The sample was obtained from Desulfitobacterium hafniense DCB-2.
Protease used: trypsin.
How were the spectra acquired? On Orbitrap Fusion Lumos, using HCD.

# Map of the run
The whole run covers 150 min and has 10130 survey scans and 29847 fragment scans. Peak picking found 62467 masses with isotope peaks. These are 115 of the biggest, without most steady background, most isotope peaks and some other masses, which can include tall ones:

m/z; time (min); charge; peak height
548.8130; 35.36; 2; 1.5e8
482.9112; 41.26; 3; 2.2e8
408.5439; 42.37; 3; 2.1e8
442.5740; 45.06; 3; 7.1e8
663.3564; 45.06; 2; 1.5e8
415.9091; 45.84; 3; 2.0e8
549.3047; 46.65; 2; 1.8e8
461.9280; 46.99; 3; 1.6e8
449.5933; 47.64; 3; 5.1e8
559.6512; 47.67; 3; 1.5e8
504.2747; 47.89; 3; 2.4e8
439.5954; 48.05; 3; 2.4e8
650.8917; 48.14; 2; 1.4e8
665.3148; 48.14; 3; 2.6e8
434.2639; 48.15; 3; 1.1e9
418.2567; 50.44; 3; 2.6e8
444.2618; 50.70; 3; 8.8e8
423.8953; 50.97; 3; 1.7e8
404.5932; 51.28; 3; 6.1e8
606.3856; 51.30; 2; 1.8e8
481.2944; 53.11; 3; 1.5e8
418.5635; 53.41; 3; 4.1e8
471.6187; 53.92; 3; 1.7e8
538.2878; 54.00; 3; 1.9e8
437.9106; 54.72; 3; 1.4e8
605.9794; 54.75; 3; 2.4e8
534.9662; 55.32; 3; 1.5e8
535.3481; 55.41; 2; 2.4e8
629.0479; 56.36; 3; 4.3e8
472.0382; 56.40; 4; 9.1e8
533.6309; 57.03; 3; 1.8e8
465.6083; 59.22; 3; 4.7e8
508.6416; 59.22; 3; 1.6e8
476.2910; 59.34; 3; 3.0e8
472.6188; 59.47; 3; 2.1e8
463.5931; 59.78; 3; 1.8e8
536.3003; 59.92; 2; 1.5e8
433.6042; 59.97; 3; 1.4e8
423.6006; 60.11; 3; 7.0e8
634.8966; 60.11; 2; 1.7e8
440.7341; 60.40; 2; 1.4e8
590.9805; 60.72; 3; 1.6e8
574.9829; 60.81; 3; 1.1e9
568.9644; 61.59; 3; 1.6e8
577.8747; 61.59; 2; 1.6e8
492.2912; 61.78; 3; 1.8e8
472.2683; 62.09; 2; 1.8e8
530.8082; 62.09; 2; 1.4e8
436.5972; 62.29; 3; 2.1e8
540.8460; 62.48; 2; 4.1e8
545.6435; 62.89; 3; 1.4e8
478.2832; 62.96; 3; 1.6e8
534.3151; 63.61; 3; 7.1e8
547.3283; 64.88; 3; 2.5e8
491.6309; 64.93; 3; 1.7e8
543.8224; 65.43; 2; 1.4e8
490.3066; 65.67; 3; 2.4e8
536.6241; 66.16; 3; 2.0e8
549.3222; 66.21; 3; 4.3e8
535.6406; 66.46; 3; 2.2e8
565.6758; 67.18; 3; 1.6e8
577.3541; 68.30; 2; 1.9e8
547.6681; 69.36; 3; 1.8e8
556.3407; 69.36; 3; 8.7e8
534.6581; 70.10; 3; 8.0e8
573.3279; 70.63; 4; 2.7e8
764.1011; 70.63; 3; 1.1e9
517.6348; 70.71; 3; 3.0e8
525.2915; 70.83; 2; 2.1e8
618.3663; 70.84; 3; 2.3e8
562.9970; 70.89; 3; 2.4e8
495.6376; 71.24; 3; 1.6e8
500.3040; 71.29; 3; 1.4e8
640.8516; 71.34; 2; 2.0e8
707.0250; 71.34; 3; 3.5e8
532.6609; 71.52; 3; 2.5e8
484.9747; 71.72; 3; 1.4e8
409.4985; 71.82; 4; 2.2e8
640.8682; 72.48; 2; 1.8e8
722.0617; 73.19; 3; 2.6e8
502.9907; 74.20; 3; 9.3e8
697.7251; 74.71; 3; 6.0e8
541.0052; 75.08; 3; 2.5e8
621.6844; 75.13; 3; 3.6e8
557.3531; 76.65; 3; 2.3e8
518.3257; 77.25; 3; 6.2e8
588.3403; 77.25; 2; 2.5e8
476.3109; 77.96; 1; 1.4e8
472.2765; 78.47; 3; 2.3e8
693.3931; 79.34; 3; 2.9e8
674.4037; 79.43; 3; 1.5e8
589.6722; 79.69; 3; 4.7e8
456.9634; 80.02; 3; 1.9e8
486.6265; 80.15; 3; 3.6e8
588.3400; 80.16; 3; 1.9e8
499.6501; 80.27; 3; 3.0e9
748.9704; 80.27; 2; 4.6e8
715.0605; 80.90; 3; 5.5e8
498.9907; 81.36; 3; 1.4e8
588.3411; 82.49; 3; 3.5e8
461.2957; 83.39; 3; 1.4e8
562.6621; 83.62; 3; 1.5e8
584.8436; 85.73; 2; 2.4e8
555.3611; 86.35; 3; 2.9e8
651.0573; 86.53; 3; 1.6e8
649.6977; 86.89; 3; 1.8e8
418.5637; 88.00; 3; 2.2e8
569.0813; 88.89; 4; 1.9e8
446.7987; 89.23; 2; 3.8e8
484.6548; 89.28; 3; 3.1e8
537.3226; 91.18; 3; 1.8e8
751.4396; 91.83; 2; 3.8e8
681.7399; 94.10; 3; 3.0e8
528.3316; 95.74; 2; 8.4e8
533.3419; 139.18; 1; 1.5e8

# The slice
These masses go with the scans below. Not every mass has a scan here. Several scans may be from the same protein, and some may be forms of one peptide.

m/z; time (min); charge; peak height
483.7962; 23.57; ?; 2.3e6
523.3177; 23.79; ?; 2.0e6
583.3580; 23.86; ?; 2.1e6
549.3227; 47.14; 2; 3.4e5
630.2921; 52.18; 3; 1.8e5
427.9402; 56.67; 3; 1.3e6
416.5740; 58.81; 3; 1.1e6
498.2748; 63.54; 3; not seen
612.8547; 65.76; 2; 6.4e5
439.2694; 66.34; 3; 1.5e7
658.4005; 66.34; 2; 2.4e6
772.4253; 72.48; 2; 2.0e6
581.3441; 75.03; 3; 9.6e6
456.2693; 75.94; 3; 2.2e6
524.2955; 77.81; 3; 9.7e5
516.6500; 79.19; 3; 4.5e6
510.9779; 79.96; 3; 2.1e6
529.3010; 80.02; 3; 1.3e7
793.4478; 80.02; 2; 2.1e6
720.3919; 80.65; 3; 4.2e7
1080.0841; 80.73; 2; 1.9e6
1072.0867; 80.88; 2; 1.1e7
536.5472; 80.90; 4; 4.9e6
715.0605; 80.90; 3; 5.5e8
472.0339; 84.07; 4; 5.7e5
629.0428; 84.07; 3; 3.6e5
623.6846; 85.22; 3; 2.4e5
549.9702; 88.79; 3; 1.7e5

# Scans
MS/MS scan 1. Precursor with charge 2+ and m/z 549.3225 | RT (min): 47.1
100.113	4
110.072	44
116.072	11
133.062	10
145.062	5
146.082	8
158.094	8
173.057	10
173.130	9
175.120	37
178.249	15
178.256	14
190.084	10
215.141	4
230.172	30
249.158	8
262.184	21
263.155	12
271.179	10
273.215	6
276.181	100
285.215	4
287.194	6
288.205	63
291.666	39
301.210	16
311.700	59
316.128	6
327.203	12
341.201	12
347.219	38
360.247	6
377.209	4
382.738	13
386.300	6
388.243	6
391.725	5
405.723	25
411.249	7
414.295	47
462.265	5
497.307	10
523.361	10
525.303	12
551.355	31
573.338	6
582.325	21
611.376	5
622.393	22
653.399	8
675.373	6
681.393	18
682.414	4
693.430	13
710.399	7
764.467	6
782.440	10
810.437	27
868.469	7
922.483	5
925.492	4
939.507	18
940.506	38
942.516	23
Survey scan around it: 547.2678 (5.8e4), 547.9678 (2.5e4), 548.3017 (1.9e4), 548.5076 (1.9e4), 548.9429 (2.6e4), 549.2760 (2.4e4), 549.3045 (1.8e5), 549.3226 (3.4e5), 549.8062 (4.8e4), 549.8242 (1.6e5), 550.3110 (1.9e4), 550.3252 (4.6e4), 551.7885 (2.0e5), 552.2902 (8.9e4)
Likeliest peptide: (tmt)-GTHGVEIR (high, 99%)
Source protein: Uncharacterized protein (Dhaf_1468, B8FNZ5)
Fragment ions: imm H (110.072), y1-NH3+ (158.094), y1+ (175.120), intact tag (230.172), y2-NH3+ (271.179), b1+ (287.194), y2+ (288.205), b4++ (291.666), b5++ (341.201), a2+ (360.247), b2+ (388.243), b6++ (405.723), b7++ (462.265), a3+ (497.307), b3+ (525.303), y5+ (573.338), b4+ (582.325), a5+ (653.399), b5+ (681.393), y6+ (710.399), a6+ (782.440), b6+ (810.437)

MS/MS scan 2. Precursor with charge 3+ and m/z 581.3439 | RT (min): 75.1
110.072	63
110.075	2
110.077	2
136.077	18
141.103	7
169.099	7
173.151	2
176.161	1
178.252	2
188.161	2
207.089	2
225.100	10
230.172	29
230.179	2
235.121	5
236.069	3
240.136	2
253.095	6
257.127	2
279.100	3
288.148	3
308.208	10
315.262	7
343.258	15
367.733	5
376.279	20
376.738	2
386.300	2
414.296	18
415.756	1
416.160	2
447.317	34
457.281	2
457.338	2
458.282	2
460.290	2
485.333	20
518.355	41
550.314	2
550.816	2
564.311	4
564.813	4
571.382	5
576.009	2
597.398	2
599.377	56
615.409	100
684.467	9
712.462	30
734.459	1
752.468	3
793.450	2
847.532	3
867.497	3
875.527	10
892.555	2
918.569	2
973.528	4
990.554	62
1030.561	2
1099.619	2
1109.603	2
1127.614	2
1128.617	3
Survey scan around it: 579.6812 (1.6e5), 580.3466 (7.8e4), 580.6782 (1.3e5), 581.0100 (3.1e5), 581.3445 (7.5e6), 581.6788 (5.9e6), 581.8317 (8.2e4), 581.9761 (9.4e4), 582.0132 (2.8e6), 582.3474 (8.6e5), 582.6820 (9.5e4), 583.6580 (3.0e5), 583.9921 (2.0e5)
Likeliest peptide: (tmt)-LAANLYDHPAAK(tmt) (high, 99%)
Source protein: UDP-N-acetylmuramoyl-L-alanyl-D-glutamate--2,6-diaminopimelate ligase (murE, B8FT61)
Fragment ions: imm H (110.072), imm Y (136.077), int. PA-CO (141.103), int. PA (169.099), int. DH-CO (225.100), intact tag (230.172), int. HP (235.121), int. PAA (240.136), int. DH (253.095), int. AAN (257.127), int. YD (279.100), y4++ (308.208), a1+ (315.262), b1+ (343.258), y1+ (376.279), y5++ (376.738), a2+ (386.300), b2+ (414.296), int. YDH (416.160), y2+ (447.317), a3+ (457.338), b3+ (485.333), y3+ (518.355), b8++ (564.311), b8++ iso1 (564.813), a4+ (571.382), y4-H2O+ (597.398), b4+ (599.377), y4+ (615.409), a5+ (684.467), b5+ (712.462), y5+ (752.468), a6+ (847.532), y6+ (867.497), b6+ (875.527), b7-NH3+ (973.528), b7+ (990.554), y7+ (1030.561), a8+ (1099.619), b8-H2O+ (1109.603), b8+ (1127.614), b8+ iso1 (1128.617)

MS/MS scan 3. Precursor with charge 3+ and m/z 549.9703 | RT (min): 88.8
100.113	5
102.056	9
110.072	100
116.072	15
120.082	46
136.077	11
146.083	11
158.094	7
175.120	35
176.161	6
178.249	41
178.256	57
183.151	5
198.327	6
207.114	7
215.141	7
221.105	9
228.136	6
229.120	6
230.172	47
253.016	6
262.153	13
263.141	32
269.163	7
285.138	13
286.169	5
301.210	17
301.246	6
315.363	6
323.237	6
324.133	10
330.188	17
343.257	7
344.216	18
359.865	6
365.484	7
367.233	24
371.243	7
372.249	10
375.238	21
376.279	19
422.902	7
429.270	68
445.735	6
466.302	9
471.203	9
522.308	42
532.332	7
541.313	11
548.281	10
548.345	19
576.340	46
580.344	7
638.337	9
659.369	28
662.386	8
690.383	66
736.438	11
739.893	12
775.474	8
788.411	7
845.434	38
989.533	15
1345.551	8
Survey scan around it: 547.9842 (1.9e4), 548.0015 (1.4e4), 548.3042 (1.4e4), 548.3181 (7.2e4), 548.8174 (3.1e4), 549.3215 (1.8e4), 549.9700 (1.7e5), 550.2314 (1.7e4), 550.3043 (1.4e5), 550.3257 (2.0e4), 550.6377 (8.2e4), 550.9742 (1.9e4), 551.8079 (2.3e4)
Likeliest peptide: (tmt)-AAGFNLGEHFLSR (high, 99%)
Source protein: NADH:flavin oxidoreductase/NADH oxidase (Dhaf_1659, B8FPP1)
Fragment ions: imm E (102.056), imm H (110.072), imm F (120.082), y1-NH3+ (158.094), y1+ (175.120), int. NL (228.136), intact tag (230.172), y2+ (262.153), int. HF (285.138), b1+ (301.210), int. GEH (324.133), y5++ (330.188), b2+ (372.249), y3+ (375.238), b3+ (429.270), int. GEHF (471.203), y4+ (522.308), a4+ (548.345), b4+ (576.340), y5+ (659.369), a5+ (662.386), b5+ (690.383), y6+ (788.411), y7+ (845.434), b8+ (989.533)

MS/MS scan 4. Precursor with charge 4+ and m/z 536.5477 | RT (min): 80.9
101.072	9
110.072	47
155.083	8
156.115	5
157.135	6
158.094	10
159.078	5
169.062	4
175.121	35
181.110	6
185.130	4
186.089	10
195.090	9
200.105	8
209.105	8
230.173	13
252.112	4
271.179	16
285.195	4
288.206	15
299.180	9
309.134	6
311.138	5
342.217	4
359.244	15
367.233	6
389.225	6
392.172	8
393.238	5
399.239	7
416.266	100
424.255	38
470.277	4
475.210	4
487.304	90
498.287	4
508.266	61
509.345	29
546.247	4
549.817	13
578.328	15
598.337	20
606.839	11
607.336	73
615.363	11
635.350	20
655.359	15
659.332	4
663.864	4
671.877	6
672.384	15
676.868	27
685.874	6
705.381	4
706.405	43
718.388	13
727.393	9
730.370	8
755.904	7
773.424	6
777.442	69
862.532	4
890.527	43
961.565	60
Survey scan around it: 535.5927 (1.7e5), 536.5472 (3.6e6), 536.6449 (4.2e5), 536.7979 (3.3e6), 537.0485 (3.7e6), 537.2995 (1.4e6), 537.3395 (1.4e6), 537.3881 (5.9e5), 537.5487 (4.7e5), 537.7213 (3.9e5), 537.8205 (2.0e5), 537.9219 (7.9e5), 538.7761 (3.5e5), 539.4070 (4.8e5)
Likeliest peptide: (tmt)-YDVVALAHGGGTTGQAGALR (high, 99%)
Source protein: Small ribosomal subunit protein uS9 (rpsI, B8FW05)
Fragment ions: imm Q (101.072), imm H (110.072), int. AL-CO (157.135), y1-NH3+ (158.094), int. GT (159.078), y1+ (175.121), int. AH-CO (181.110), int. AL (185.130), int. GQ (186.089), int. HG (195.090), int. QA (200.105), int. AH (209.105), intact tag (230.173), int. HGG (252.112), y2-NH3+ (271.179), y2+ (288.206), int. HGGG (309.134), y3-NH3+ (342.217), y3+ (359.244), b1+ (393.238), y4-NH3+ (399.239), y4+ (416.266), y5-NH3+ (470.277), y5+ (487.304), b2+ (508.266), b8++ (549.817), b9++ (578.328), y6-NH3+ (598.337), b10++ (606.839), b3+ (607.336), y6+ (615.363), b11++ (635.350), y7-NH3+ (655.359), y7+ (672.384), b12-H2O++ (676.868), b12++ (685.874), b4+ (706.405), b13-H2O++ (727.393), b14-H2O++ (755.904), b5+ (777.442), a6+ (862.532), b6+ (890.527), b7+ (961.565)

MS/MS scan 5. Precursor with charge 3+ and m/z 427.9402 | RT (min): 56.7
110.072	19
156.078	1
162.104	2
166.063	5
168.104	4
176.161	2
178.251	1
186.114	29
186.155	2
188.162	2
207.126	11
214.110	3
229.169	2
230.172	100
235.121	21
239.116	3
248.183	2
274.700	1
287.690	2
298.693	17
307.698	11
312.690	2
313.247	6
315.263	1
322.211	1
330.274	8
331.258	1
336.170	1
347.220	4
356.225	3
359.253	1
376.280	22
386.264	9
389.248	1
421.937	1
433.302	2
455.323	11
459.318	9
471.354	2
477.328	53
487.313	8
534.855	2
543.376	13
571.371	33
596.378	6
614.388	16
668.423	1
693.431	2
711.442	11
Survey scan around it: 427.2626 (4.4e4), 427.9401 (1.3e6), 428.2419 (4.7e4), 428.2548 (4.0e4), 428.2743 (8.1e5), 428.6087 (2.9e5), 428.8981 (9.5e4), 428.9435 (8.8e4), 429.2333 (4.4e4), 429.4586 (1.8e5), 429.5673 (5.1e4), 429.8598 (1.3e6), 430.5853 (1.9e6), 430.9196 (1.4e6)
Likeliest peptide: (tmt)-LIDPHTK(tmt) (fairly high, 95%)
Source protein: Ribonucleoside-diphosphate reductase (Dhaf_0267, B8G0R6)
Fragment ions: imm H (110.072), int. PH-CO (207.126), intact tag (230.172), int. PH (235.121), int. HT (239.116), y3-H2O++ (298.693), y3++ (307.698), a1+ (315.263), int. PHT (336.170), y4-H2O++ (347.220), y4++ (356.225), y1-NH3+ (359.253), y1+ (376.280), parent-H2O+++ (421.937), y2-H2O+ (459.318), y2+ (477.328), a3+ (543.376), b3+ (571.371), y3-H2O+ (596.378), y3+ (614.388), b4+ (668.423), y4-H2O+ (693.431), y4+ (711.442)

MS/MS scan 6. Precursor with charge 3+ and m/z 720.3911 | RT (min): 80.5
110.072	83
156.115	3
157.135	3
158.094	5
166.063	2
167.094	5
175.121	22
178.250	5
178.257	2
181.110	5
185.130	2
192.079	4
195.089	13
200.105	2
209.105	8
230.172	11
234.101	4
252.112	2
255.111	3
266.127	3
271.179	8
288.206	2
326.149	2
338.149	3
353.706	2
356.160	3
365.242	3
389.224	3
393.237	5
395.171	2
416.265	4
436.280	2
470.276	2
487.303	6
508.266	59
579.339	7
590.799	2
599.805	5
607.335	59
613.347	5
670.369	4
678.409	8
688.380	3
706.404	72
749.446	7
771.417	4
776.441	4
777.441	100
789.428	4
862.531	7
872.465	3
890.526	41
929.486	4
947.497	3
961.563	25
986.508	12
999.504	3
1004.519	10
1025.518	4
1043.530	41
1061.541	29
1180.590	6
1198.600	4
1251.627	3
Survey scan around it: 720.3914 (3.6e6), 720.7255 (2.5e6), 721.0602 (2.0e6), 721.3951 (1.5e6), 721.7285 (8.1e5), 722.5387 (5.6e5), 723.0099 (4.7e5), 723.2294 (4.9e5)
Likeliest peptide: no peptide assigned

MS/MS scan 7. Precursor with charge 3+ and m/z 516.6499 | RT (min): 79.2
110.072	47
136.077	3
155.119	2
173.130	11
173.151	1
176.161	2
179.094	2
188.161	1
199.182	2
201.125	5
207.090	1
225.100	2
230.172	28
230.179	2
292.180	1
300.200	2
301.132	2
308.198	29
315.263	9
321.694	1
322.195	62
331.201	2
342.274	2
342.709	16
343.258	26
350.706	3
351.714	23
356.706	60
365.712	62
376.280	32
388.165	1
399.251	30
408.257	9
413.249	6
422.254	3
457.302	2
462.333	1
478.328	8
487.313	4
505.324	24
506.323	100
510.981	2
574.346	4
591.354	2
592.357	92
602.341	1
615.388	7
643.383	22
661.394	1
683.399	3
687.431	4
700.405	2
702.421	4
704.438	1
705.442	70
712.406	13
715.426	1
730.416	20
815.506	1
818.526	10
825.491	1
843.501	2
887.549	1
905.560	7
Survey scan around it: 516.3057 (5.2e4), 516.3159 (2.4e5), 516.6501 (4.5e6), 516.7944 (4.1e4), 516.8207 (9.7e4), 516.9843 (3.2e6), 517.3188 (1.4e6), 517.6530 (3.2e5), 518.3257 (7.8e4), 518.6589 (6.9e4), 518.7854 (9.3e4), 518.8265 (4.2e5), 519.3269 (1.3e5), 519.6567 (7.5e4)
Likeliest peptide: (tmt)-IYHSILSEK(tmt) (high, 99%)
Source protein: DegT/DnrJ/EryC1/StrS aminotransferase (Dhaf_1037, B8FZM3)
Fragment ions: imm H (110.072), imm Y (136.077), int. SI-CO (173.130), int. SI (201.125), int. HS-H2O (207.090), int. HS (225.100), intact tag (230.172), int. YH (301.132), a1+ (315.263), b3++ (322.195), b1+ (343.258), b4-H2O++ (356.706), b4++ (365.712), y1+ (376.280), int. YHS (388.165), b5-H2O++ (413.249), b5++ (422.254), a2+ (478.328), y2-H2O+ (487.313), y2+ (505.324), b2+ (506.323), y3-H2O+ (574.346), y3+ (592.357), a3+ (615.388), b3+ (643.383), y4-H2O+ (687.431), a4+ (702.421), y4+ (705.442), b4-H2O+ (712.406), b4+ (730.416), a5+ (815.506), y5+ (818.526), b5-H2O+ (825.491), b5+ (843.501), y6-H2O+ (887.549), y6+ (905.560)

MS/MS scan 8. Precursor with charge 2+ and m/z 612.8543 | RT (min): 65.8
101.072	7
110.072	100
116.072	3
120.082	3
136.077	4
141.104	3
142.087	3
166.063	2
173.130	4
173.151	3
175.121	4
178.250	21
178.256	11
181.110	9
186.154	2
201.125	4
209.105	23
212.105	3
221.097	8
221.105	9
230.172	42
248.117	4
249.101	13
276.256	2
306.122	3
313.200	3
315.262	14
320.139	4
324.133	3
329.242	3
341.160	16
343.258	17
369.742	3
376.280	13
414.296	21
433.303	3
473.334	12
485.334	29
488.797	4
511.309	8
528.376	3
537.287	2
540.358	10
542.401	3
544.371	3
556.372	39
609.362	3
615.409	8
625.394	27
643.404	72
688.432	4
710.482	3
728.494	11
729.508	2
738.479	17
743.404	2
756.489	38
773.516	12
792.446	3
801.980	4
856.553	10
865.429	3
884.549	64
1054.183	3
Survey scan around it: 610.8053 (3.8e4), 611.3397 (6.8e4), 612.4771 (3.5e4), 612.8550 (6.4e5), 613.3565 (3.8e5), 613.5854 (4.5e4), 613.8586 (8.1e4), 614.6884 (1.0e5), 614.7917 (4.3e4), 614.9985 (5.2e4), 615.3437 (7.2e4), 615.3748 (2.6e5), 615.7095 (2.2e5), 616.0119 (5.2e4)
Likeliest peptide: (tmt)-IAAASLQHAN (high, 99%)
Source protein: Signal recognition particle protein (ffh, B8FRL7)
Fragment ions: imm Q (101.072), imm H (110.072), int. SL-CO (173.130), int. HA-CO (181.110), int. SL (201.125), int. HA (209.105), intact tag (230.172), a1+ (315.262), y3-NH3+ (324.133), y3+ (341.160), b1+ (343.258), b2+ (414.296), b3+ (485.334), b8++ (511.309), a4+ (528.376), b4+ (556.372), a5+ (615.409), b5-H2O+ (625.394), b5+ (643.404), a6+ (728.494), b6-H2O+ (738.479), b6+ (756.489), a7+ (856.553), y9-NH3+ (865.429), b7+ (884.549)

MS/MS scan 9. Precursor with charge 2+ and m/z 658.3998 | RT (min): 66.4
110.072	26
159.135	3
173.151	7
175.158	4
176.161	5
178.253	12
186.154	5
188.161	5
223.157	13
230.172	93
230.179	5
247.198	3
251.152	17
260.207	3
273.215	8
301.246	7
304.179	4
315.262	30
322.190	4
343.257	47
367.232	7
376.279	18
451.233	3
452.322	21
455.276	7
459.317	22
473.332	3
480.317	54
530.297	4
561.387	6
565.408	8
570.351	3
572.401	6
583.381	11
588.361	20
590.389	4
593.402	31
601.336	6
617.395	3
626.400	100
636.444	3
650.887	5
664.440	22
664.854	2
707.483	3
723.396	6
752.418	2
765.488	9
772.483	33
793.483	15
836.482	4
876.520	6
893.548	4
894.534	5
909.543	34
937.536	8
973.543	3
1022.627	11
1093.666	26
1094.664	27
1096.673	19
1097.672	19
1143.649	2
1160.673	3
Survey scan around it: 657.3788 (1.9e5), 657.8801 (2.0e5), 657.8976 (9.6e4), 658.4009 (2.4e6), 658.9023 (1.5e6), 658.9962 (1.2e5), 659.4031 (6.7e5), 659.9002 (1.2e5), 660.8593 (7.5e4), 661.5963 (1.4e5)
Likeliest peptide: (tmt)-LHLAEM(ox)K(tmt) (high, 99%)
Source protein: Ribonuclease P protein component (rnpA, B8G0L6)
Fragment ions: imm H (110.072), intact tag (230.172), a1+ (315.262), int. HLA (322.190), b1+ (343.257), y1+ (376.279), int. HLAE (451.233), a2+ (452.322), y2-CH4SO+ (459.317), b2+ (480.317), a3+ (565.408), y3-CH4SO+ (588.361), b3+ (593.402), parent-CH4SO++ (626.400), a4+ (636.444), b4+ (664.440), y4+ (723.396), a5+ (765.488), y5-CH4SO+ (772.483), b5+ (793.483), y5+ (836.482), b6-CH4SO+ (876.520), y6-CH4SO+ (909.543), y6+ (973.543)

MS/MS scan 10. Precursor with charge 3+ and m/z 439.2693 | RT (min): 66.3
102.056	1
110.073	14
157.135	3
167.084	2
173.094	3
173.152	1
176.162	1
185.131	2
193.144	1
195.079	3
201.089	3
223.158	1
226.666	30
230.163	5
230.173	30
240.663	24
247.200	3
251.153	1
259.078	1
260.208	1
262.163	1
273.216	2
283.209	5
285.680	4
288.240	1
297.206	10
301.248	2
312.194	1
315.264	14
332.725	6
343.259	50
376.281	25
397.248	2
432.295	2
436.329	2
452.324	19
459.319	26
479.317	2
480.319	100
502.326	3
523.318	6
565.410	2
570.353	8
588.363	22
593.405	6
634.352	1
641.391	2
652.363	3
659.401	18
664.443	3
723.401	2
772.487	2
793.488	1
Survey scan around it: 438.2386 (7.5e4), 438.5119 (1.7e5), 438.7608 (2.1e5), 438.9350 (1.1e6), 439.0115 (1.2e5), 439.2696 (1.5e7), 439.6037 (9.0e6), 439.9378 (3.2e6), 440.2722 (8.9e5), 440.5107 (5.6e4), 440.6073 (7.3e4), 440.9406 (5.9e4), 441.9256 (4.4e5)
The same neutral mass as scan 9, at another charge and at about the same time. The peaks in common include that scan's b1+, b2+, b3+, b4+, b5+, y1+ and y4+.
Likeliest peptide: (tmt)-LHLAEM(ox)K(tmt) (high, 99%)
Source protein: Ribonuclease P protein component (rnpA, B8G0L6)
Fragment ions: imm E (102.056), imm H (110.073), int. LA-CO (157.135), int. AE-CO (173.094), int. LA (185.131), int. AE (201.089), int. HL-CO (223.158), y2-CH4SO++ (230.163), intact tag (230.173), b2++ (240.663), int. HL (251.153), y2++ (262.163), b3++ (297.206), a1+ (315.264), b4++ (332.725), b1+ (343.259), y1+ (376.281), b5++ (397.248), a2+ (452.324), y2-CH4SO+ (459.319), b2+ (480.319), y2+ (523.318), a3+ (565.410), y3-CH4SO+ (588.363), b3+ (593.405), y3-H2O+ (634.352), y3+ (652.363), y4-CH4SO+ (659.401), b4+ (664.443), y4+ (723.401), y5-CH4SO+ (772.487), b5+ (793.488)

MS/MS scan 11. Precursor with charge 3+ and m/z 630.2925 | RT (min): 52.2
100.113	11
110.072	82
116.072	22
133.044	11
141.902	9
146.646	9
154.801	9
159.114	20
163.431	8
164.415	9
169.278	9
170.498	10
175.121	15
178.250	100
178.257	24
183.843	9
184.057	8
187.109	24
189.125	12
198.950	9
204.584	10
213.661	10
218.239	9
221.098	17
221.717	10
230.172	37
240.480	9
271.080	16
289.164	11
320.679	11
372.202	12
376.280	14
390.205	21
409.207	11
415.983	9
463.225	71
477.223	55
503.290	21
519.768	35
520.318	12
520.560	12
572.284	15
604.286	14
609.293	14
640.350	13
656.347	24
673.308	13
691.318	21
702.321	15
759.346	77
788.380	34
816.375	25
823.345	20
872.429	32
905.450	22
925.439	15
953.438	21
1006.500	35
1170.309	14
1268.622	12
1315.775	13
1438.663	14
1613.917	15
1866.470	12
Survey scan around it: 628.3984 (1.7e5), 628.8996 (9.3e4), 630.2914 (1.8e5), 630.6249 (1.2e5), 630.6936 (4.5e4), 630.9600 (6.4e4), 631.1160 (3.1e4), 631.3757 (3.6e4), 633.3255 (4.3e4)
Likeliest peptide: (tmt)-C(cam)LH(ox)C(cam)HIGSNEM(ox)NR (low, 50%); (tmt)-C(cam)LHC(cam)H(ox)IGSNEM(ox)NR (very low, 25%); anything else (very low, 25%)
Source protein: NADH:flavin oxidoreductase/NADH oxidase (Dhaf_1659, B8FPP1), if the peptide is right
Fragment ions for the leading candidate: imm H (110.072), imm C(cam) (133.044), y1+ (175.121), intact tag (230.172), y2+ (289.164), y3-CH4SO+ (372.202), b1+ (390.205), b5++ (477.223), b2+ (503.290), b3+ (656.347), y6-CH4SO+ (702.321), y7-CH4SO+ (759.346), a4+ (788.380), b4+ (816.375), y7+ (823.345), y8-CH4SO+ (872.429), a5+ (925.439), b5+ (953.438)

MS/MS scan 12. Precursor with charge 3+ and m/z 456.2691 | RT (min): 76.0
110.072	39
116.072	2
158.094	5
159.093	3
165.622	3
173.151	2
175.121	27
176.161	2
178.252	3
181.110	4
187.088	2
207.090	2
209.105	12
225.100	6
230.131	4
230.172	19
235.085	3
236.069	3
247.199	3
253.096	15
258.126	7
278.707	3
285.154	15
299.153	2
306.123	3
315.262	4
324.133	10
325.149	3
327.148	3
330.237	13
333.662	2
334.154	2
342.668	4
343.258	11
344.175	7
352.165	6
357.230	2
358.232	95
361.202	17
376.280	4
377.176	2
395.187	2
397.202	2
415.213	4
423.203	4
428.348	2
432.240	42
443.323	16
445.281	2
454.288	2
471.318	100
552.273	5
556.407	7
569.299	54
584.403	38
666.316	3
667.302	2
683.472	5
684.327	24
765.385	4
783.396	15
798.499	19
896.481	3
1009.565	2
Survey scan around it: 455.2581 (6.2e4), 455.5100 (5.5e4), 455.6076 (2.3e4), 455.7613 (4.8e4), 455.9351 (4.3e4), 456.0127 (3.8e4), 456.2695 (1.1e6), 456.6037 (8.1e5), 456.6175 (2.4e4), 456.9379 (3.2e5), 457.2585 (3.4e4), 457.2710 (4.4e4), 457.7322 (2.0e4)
Likeliest peptide: (tmt)-QLIVDHAWR (high, 99%)
Source protein: Ribonucleoside-diphosphate reductase (Dhaf_0267, B8G0R6)
Fragment ions: imm H (110.072), y1-NH3+ (158.094), imm W (159.093), y1+ (175.121), int. HA-CO (181.110), int. HA (209.105), int. DH-CO (225.100), int. AW-CO (230.131), intact tag (230.172), int. DH (253.096), int. AW (258.126), y4++ (285.154), int. DHA (324.133), a1+ (330.237), y5-H2O++ (333.662), y5-NH3++ (334.154), y5++ (342.668), y2-NH3+ (344.175), int. VDH (352.165), b1+ (358.232), y2+ (361.202), int. HAW (395.187), y3-NH3+ (415.213), int. VDHA (423.203), y3+ (432.240), a2+ (443.323), b2-NH3+ (454.288), b2+ (471.318), y4-NH3+ (552.273), a3+ (556.407), y4+ (569.299), b3+ (584.403), y5-H2O+ (666.316), y5-NH3+ (667.302), b4+ (683.472), y5+ (684.327), y6-H2O+ (765.385), y6+ (783.396), b5+ (798.499), y7+ (896.481), y8+ (1009.565)

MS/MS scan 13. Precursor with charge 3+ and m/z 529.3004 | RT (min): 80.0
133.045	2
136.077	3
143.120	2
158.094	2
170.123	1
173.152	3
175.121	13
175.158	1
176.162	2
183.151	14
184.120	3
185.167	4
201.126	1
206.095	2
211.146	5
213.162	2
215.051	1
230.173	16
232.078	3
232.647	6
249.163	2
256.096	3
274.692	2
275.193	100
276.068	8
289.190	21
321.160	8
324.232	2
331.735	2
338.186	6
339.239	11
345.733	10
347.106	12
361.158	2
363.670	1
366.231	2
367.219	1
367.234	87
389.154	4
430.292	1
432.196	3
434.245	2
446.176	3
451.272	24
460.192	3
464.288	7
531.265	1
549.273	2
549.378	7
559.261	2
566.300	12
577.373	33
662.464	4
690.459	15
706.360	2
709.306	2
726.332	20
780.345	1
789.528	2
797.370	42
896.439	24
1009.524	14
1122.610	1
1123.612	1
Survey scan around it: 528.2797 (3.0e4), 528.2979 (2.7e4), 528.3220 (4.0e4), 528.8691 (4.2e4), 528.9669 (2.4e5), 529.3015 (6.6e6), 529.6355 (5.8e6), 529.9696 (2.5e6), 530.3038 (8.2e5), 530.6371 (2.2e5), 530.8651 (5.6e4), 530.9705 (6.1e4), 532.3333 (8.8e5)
Likeliest peptide: (tmt)-HPLLVAC(cam)DIYR (high, 99%)
Source protein: Signal recognition particle protein (ffh, B8FRL7)
Fragment ions: imm C(cam) (133.045), imm Y (136.077), y1-NH3+ (158.094), y1+ (175.121), int. PL-CO (183.151), b1++ (184.120), int. LV-CO (185.167), int. PL (211.146), int. LV (213.162), intact tag (230.173), int. AC(cam) (232.078), b2++ (232.647), int. C(cam)D (276.068), b3++ (289.190), y2-NH3+ (321.160), int. PLL (324.232), y2+ (338.186), a1+ (339.239), b4++ (345.733), int. AC(cam)D (347.106), y5++ (363.670), b1+ (367.234), int. C(cam)DI (389.154), y3-NH3+ (434.245), int. VAC(cam)D (446.176), y3+ (451.272), int. AC(cam)DI (460.192), b2+ (464.288), y4-NH3+ (549.273), a3+ (549.378), y4+ (566.300), b3+ (577.373), a4+ (662.464), b4+ (690.459), y5-NH3+ (709.306), y5+ (726.332), y6-NH3+ (780.345), b5+ (789.528), y6+ (797.370), y7+ (896.439), y8+ (1009.524), y9+ (1122.610), y9+ iso1 (1123.612)

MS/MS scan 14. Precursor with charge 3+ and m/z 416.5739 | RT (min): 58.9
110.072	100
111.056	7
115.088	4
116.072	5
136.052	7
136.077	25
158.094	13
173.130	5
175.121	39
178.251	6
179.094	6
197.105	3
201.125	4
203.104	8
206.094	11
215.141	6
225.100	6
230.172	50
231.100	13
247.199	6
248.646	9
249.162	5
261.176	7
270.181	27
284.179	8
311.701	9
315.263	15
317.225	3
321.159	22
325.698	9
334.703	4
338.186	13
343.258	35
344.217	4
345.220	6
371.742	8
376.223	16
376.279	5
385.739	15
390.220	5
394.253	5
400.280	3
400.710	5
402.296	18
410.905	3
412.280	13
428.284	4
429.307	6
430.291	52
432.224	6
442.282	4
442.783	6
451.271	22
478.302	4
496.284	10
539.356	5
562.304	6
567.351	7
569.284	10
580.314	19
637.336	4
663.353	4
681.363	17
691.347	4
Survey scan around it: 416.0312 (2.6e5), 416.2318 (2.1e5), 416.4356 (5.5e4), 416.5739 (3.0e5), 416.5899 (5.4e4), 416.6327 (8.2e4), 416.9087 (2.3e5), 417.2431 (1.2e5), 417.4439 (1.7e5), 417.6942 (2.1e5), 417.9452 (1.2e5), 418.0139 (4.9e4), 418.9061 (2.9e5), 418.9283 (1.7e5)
Likeliest peptide: (tmt)-LSHTEIYR (high, 99%)
Source protein: Transcriptional regulator, XRE family (Dhaf_1142, B8G0Y6)
Fragment ions: imm H (110.072), imm Y (136.077), y1-NH3+ (158.094), y1+ (175.121), int. SH-CO (197.105), int. TE-CO (203.104), int. SH (225.100), intact tag (230.172), int. TE (231.100), b3++ (284.179), a1+ (315.263), y2-NH3+ (321.159), b4-H2O++ (325.698), b4++ (334.703), y2+ (338.186), b1+ (343.258), b5-H2O++ (390.220), y6-H2O++ (400.710), a2+ (402.296), b2-H2O+ (412.280), b2+ (430.291), y3+ (451.271), a3+ (539.356), y4-H2O+ (562.304), b3+ (567.351), y4+ (580.314), y5-H2O+ (663.353), y5+ (681.363)

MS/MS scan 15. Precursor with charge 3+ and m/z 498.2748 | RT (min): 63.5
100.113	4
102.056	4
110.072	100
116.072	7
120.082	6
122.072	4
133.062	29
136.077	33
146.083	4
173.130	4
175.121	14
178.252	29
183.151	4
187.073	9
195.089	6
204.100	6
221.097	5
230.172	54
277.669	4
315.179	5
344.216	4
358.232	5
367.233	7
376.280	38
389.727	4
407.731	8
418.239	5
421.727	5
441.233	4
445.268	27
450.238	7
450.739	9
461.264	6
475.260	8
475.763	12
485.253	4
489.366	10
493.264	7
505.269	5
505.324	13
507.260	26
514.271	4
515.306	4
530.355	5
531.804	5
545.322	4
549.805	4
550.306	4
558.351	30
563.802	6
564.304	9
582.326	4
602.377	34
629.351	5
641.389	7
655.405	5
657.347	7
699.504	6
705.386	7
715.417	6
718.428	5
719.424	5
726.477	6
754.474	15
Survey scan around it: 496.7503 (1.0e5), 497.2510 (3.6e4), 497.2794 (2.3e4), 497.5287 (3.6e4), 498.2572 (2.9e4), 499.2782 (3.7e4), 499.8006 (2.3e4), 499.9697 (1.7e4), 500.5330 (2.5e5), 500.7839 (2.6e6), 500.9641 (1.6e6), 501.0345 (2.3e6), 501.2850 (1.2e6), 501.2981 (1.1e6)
Likeliest peptide: not identified

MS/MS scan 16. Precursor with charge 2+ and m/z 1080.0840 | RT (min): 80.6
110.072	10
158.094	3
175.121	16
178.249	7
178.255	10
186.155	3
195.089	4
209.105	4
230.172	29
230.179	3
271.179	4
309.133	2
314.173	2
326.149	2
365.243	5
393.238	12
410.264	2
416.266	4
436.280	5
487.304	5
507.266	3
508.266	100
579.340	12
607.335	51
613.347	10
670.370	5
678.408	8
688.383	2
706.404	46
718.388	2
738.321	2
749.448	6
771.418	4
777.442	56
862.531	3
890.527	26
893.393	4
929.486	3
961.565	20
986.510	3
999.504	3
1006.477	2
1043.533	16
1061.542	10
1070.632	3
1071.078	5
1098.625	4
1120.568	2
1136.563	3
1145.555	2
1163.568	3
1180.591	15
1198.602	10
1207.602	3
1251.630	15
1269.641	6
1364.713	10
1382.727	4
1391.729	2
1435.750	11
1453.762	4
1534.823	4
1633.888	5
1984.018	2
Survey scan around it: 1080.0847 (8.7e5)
Likeliest peptide: unassigned

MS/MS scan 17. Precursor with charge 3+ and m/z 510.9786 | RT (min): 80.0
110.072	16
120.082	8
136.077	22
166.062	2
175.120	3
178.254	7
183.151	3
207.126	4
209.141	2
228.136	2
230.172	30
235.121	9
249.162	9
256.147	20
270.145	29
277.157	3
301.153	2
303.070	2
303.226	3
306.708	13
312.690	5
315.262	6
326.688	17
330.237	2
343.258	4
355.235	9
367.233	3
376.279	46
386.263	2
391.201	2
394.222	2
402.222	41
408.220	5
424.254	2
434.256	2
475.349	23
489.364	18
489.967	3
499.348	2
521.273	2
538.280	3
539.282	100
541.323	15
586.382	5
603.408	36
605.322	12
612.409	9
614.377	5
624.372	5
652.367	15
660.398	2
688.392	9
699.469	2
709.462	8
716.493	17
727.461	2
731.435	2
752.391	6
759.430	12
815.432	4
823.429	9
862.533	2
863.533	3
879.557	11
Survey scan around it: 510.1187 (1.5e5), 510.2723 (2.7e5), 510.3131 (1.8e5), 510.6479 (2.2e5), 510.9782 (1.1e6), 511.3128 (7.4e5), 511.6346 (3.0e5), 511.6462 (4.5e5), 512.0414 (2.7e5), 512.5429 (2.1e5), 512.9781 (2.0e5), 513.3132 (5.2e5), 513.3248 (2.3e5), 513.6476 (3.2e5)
Likeliest peptide: (tmt)-GDHIYINLK(tmt) (high, 99%)
Source protein: Type I phosphodiesterase/nucleotide pyrophosphatase (Dhaf_0617, B8FV37)
Fragment ions: imm H (110.072), imm Y (136.077), int. IN (228.136), intact tag (230.172), int. IY-CO (249.162), b3++ (270.145), int. IY (277.157), b4++ (326.688), y1+ (376.279), int. YIN (391.201), b2+ (402.222), b5++ (408.220), y2+ (489.364), b3-H2O+ (521.273), b3+ (539.282), y3-NH3+ (586.382), y3+ (603.408), a4+ (624.372), b4+ (652.367), y4-NH3+ (699.469), y4+ (716.493), b5+ (815.432), y5-NH3+ (862.533), y5+ (879.557)
Likely also present: (tmt)-IM(ox)DFAPHVK(tmt)/3 at m/z 511.30, with y2+ (475.349), b3+ (605.322), y3+ (612.409), y4+ (709.462), b4+ (752.391), b5+ (823.429)

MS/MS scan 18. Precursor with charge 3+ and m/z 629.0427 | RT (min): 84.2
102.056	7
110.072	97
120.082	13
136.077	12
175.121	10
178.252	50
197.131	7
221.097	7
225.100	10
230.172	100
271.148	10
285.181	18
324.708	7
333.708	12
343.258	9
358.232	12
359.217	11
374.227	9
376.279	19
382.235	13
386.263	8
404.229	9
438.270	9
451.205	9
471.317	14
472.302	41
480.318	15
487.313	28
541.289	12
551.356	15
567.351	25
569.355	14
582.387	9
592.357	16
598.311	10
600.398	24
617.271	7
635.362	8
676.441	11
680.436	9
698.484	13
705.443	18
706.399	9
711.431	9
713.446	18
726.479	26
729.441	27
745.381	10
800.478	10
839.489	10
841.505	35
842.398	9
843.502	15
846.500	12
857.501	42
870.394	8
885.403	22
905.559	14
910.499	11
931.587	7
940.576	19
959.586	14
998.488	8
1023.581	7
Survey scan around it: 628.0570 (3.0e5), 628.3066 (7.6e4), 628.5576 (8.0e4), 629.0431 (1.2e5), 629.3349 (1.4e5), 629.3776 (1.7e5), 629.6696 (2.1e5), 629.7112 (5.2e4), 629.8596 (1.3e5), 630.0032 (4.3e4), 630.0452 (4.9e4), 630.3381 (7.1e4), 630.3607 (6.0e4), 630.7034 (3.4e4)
Against scan 7, the neutral mass is about 337.18 Da heavier. Recurring here: scan 7's b1+, y1+, y3+, y4+ and y6+. Moved by the same mass: scan 7's b2+ to 843.502 (b5+ here).
Likeliest peptide: (tmt)-LSHIYHSILSEK(tmt) (high, 98%)
Source protein: DegT/DnrJ/EryC1/StrS aminotransferase (Dhaf_1037, B8FZM3)
Fragment ions: imm E (102.056), imm H (110.072), imm Y (136.077), intact tag (230.172), b1+ (343.258), y1+ (376.279), y2-H2O+ (487.313), b3+ (567.351), y3+ (592.357), b4+ (680.436), y4+ (705.443), b5+ (843.502), y6+ (905.559)

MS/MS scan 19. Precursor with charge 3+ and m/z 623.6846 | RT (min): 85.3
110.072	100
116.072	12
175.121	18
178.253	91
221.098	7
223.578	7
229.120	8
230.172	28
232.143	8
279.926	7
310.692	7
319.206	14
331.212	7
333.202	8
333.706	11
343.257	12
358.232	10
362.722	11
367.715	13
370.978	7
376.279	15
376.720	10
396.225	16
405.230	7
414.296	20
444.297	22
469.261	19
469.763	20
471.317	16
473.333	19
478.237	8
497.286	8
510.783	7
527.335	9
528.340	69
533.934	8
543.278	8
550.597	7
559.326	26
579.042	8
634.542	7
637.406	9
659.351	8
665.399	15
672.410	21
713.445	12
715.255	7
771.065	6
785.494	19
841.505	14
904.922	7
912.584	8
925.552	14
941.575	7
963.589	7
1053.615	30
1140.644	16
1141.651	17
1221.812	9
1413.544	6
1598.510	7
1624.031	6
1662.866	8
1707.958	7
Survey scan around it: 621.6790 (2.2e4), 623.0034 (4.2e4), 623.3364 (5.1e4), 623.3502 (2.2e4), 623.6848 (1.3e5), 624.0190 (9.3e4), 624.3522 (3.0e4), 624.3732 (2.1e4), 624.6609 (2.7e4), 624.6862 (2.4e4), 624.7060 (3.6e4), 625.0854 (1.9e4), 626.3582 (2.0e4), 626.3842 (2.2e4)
Likeliest peptide: (tmt)-IANHSGAGM(ox)LIDIVGR (high, 99%)
Source protein: NADH:flavin oxidoreductase/NADH oxidase (Dhaf_1659, B8FPP1)
Fragment ions: imm H (110.072), y1+ (175.121), int. ID (229.120), intact tag (230.172), y2+ (232.143), y3+ (331.212), b4++ (333.202), b1+ (343.257), b5-H2O++ (367.715), b5++ (376.720), b6-H2O++ (396.225), b6++ (405.230), b2+ (414.296), y4+ (444.297), b8++ (469.261), b8++ iso1 (469.763), b3+ (528.340), y5+ (559.326), a4+ (637.406), b4+ (665.399), y6+ (672.410), y7+ (785.494), y9-CH4SO+ (925.552), y11-CH4SO+ (1053.615), y12-CH4SO+ (1140.644), y12-CH4SO+ iso1 (1141.651)

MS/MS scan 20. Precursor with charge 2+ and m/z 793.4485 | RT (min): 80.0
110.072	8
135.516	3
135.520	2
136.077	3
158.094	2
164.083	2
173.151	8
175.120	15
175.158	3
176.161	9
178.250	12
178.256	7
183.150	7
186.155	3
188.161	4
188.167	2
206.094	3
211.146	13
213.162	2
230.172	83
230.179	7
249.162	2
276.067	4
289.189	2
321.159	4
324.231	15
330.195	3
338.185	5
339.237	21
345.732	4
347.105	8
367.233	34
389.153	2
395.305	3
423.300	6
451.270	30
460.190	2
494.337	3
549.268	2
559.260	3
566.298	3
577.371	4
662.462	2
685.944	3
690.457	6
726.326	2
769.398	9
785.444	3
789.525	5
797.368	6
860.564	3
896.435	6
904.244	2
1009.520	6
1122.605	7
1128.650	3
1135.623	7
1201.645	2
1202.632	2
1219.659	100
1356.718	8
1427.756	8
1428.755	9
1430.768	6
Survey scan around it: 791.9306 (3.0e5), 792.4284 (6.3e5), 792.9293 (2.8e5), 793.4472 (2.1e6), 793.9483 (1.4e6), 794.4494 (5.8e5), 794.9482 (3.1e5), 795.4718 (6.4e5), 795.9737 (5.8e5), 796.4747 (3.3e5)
The same neutral mass as scan 13, in a different charge state and at about the same time. Recurring here: that scan's y2+, y3+, y4+, y5+, y6+, y7+, y8+ and y9+.
Likeliest peptide: (tmt)-HPLLVAC(cam)DIYR (high, 99%)
Source protein: Signal recognition particle protein (ffh, B8FRL7)
Fragment ions: imm H (110.072), imm Y (136.077), y1-NH3+ (158.094), y1+ (175.120), int. PL-CO (183.150), int. PL (211.146), int. LV (213.162), intact tag (230.172), int. C(cam)D (276.067), y2-NH3+ (321.159), int. PLL (324.231), y2+ (338.185), a1+ (339.237), int. AC(cam)D (347.105), b1+ (367.233), int. C(cam)DI (389.153), int. PLLV (423.300), y3+ (451.270), int. AC(cam)DI (460.190), int. PLLVA (494.337), y4-NH3+ (549.268), y4+ (566.298), b3+ (577.371), a4+ (662.462), b4+ (690.457), y5+ (726.326), b5+ (789.525), y6+ (797.368), b6+ (860.564), y7+ (896.435), y8+ (1009.520), y9+ (1122.605), b8+ (1135.623), y10-H2O+ (1201.645), y10-NH3+ (1202.632), y10+ (1219.659)

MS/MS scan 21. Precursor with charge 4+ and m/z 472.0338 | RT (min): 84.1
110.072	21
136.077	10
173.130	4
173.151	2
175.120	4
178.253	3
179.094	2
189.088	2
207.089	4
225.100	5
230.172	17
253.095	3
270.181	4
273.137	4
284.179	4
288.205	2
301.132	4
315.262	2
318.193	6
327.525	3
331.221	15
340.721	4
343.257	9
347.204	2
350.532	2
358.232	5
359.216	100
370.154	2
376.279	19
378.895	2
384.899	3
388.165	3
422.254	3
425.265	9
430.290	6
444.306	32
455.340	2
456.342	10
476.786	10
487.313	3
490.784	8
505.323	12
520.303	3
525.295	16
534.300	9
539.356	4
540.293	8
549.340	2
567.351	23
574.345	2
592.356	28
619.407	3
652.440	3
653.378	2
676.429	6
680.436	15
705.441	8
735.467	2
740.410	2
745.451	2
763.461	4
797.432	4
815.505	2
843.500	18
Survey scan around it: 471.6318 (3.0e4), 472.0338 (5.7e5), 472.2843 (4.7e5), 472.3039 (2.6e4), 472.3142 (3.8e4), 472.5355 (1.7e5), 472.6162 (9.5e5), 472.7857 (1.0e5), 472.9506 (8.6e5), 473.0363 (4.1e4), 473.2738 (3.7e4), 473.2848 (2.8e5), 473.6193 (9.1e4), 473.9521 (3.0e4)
The same neutral mass as scan 18, in a different charge state and at about the same time. Shared peaks include that scan's b1+, b3+, b4+, b5+, y1+, y3+ and y4+.
Likeliest peptide: (tmt)-LSHIYHSILSEK(tmt) (high, 99%)
Source protein: DegT/DnrJ/EryC1/StrS aminotransferase (Dhaf_1037, B8FZM3)
Fragment ions: imm H (110.072), imm Y (136.077), int. SH-H2O (207.089), int. SH (225.100), intact tag (230.172), int. YH-CO (273.137), b3++ (284.179), int. YH (301.132), a1+ (315.262), b6+++ (327.525), b4++ (340.721), b1+ (343.257), int. YHS-H2O (370.154), y1+ (376.279), int. YHS (388.165), b5++ (422.254), b2+ (430.290), y2-H2O+ (487.313), b6++ (490.784), y2+ (505.323), b7-H2O++ (525.295), b7++ (534.300), a3+ (539.356), b3-H2O+ (549.340), b3+ (567.351), y3-H2O+ (574.345), y3+ (592.356), a4+ (652.440), b4+ (680.436), y4+ (705.441), a5+ (815.505), b5+ (843.500)

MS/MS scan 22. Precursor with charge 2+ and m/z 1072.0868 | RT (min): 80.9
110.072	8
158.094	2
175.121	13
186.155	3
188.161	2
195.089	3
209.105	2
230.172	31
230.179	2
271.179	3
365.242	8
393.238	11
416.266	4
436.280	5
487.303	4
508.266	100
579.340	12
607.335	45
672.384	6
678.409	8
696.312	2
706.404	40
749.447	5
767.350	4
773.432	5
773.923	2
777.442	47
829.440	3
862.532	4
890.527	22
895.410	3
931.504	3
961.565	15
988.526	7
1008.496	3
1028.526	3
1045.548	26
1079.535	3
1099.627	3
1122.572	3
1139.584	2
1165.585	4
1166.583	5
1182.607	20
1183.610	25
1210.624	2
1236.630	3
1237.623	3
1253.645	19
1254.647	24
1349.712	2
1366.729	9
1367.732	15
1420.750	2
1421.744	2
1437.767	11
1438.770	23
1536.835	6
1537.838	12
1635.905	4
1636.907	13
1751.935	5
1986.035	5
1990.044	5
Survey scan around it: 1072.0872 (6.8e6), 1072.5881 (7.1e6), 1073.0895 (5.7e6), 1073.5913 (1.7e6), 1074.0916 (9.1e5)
The same neutral mass as scan 4, at another charge and at about the same time. Shared peaks include scan 4's b4+, b5+, b6+, b7+, y1+, y4+, y5+ and y7+.
Likeliest peptide: (tmt)-YDVVALAHGGGTTGQAGALR (high, 99%)
Source protein: Small ribosomal subunit protein uS9 (rpsI, B8FW05)
Fragment ions: imm H (110.072), y1-NH3+ (158.094), y1+ (175.121), int. HG (195.089), int. AH (209.105), intact tag (230.172), y2-NH3+ (271.179), a1+ (365.242), b1+ (393.238), y4+ (416.266), y5+ (487.303), b2+ (508.266), a3+ (579.340), b3+ (607.335), y7+ (672.384), a4+ (678.409), b4+ (706.404), a5+ (749.447), y8+ (773.432), b5+ (777.442), a6+ (862.532), b6+ (890.527), y10+ (931.504), b7+ (961.565), y11+ (988.526), y12-NH3+ (1028.526), y12+ (1045.548), y13-NH3+ (1165.585), y13-NH3+ iso1 (1166.583), y13+ (1182.607), y13+ iso1 (1183.610), y14-NH3+ (1236.630), y14-NH3+ iso1 (1237.623), y14+ (1253.645), y14+ iso1 (1254.647), y15-NH3+ (1349.712), y15+ (1366.729), y16-NH3+ (1420.750), y16-NH3+ iso1 (1421.744), y16+ (1437.767), y17+ (1536.835), y18+ (1635.905)

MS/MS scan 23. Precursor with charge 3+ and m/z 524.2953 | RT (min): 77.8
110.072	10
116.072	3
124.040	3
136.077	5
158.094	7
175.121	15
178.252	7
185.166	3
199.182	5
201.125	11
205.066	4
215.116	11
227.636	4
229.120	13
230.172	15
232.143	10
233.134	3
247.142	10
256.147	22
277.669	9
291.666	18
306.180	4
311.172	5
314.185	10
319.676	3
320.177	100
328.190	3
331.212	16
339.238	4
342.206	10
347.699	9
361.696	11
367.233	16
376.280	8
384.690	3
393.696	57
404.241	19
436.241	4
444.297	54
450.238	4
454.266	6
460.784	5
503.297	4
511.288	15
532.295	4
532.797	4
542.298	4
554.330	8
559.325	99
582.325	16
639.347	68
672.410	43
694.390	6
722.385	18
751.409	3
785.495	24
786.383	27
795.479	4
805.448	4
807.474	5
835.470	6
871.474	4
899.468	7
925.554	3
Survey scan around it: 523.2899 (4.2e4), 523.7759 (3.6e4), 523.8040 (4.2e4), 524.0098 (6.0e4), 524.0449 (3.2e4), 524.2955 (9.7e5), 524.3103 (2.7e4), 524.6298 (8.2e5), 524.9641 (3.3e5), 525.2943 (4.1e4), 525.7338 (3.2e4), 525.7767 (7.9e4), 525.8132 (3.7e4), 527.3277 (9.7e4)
Relative to scan 19, this peptide measures about 298.17 Da lighter. The peaks in common include that scan's y1+, y2+, y3+, y4+, y5+, y6+ and y7+. Moved by the same mass, divided by the ion's charge: scan 19's b4+ to 367.233 (b1+ here), b5++ to 227.636 (b2++ here), b6++ to 256.147 (b3++ here), b8++ to 320.177 (b5++ here).
Likeliest peptide: (tmt)-HSGAGM(ox)LIDIVGR (high, 99%)
Source protein: NADH:flavin oxidoreductase/NADH oxidase (Dhaf_1659, B8FPP1)
Fragment ions: imm H (110.072), y1-NH3+ (158.094), y1+ (175.121), int. ID-CO (201.125), int. GM(ox) (205.066), y2-NH3+ (215.116), b2++ (227.636), int. ID (229.120), intact tag (230.172), y2+ (232.143), b3-H2O++ (247.142), b3++ (256.147), b4++ (291.666), b5-H2O++ (311.172), y3-NH3+ (314.185), b5++ (320.177), int. DIV (328.190), y3+ (331.212), a1+ (339.238), int. LID (342.206), b1+ (367.233), b6-H2O++ (384.690), b6++ (393.696), y4+ (444.297), b7++ (450.238), b2+ (454.266), b3+ (511.288), y5-NH3+ (542.298), a4+ (554.330), y5+ (559.325), b4+ (582.325), b5+ (639.347), y6+ (672.410), b6-CH4SO+ (722.385), y7+ (785.495), b6+ (786.383), b7-CH4SO+ (835.470), a7+ (871.474), b7+ (899.468), y9-CH4SO+ (925.554)

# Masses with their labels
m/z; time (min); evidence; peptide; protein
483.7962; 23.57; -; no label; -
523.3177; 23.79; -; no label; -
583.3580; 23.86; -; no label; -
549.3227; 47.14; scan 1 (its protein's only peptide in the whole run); (tmt)-GTHGVEIR; Uncharacterized protein (B8FNZ5) (rests on one peptide)
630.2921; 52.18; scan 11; (tmt)-C(cam)LH(ox)C(cam)HIGSNEM(ox)NR (uncertain); NADH:flavin oxidoreductase/NADH oxidase (B8FPP1), if the peptide is right
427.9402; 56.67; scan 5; (tmt)-LIDPHTK(tmt); Ribonucleoside-diphosphate reductase (B8G0R6)
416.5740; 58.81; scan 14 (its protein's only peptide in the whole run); (tmt)-LSHTEIYR; Transcriptional regulator, XRE family (B8G0Y6) (rests on one peptide)
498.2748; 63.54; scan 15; no label; -
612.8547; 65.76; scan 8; (tmt)-IAAASLQHAN; ffh
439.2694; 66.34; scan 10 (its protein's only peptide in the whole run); (tmt)-LHLAEM(ox)K(tmt); rnpA (rests on one peptide)
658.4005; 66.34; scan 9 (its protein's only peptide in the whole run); (tmt)-LHLAEM(ox)K(tmt); rnpA (rests on one peptide)
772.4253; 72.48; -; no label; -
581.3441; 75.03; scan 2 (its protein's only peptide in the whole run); (tmt)-LAANLYDHPAAK(tmt); murE (rests on one peptide)
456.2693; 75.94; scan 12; (tmt)-QLIVDHAWR; Ribonucleoside-diphosphate reductase (B8G0R6)
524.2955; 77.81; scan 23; (tmt)-HSGAGM(ox)LIDIVGR; NADH:flavin oxidoreductase/NADH oxidase (B8FPP1)
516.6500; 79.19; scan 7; (tmt)-IYHSILSEK(tmt); DegT/DnrJ/EryC1/StrS aminotransferase (B8FZM3)
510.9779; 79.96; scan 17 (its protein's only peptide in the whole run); (tmt)-GDHIYINLK(tmt); Type I phosphodiesterase/nucleotide pyrophosphatase (B8FV37) (rests on one peptide)
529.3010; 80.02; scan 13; (tmt)-HPLLVAC(cam)DIYR; ffh
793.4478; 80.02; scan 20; (tmt)-HPLLVAC(cam)DIYR; ffh
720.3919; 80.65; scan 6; no label; -
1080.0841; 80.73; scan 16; no label; -
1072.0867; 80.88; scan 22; (tmt)-YDVVALAHGGGTTGQAGALR; rpsI
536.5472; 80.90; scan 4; (tmt)-YDVVALAHGGGTTGQAGALR; rpsI
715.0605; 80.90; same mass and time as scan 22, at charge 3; (tmt)-YDVVALAHGGGTTGQAGALR; rpsI
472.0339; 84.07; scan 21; (tmt)-LSHIYHSILSEK(tmt); DegT/DnrJ/EryC1/StrS aminotransferase (B8FZM3)
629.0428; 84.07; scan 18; (tmt)-LSHIYHSILSEK(tmt); DegT/DnrJ/EryC1/StrS aminotransferase (B8FZM3)
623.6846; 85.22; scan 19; (tmt)-IANHSGAGM(ox)LIDIVGR; NADH:flavin oxidoreductase/NADH oxidase (B8FPP1)
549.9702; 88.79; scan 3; (tmt)-AAGFNLGEHFLSR; NADH:flavin oxidoreductase/NADH oxidase (B8FPP1)

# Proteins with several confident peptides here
- Scans 3, 19 and 23: 3 peptides of NADH:flavin oxidoreductase/NADH oxidase (Dhaf_1659, B8FPP1). These scans cover residues 215-227 and 365-380 of its 748 residues. Scan 11 may belong here too.
- Scans 5 and 12: 2 peptides of Ribonucleoside-diphosphate reductase (Dhaf_0267, B8G0R6). These scans cover residues 227-233 and 246-254 of its 1153 residues.
- Scans 7, 18 and 21: 2 peptides of DegT/DnrJ/EryC1/StrS aminotransferase (Dhaf_1037, B8FZM3). These scans cover residues 269-280 of its 389 residues.
- Scans 8, 13 and 20: 2 peptides of Signal recognition particle protein (ffh, B8FRL7). These scans cover residues 130-140 and 169-178 of its 453 residues.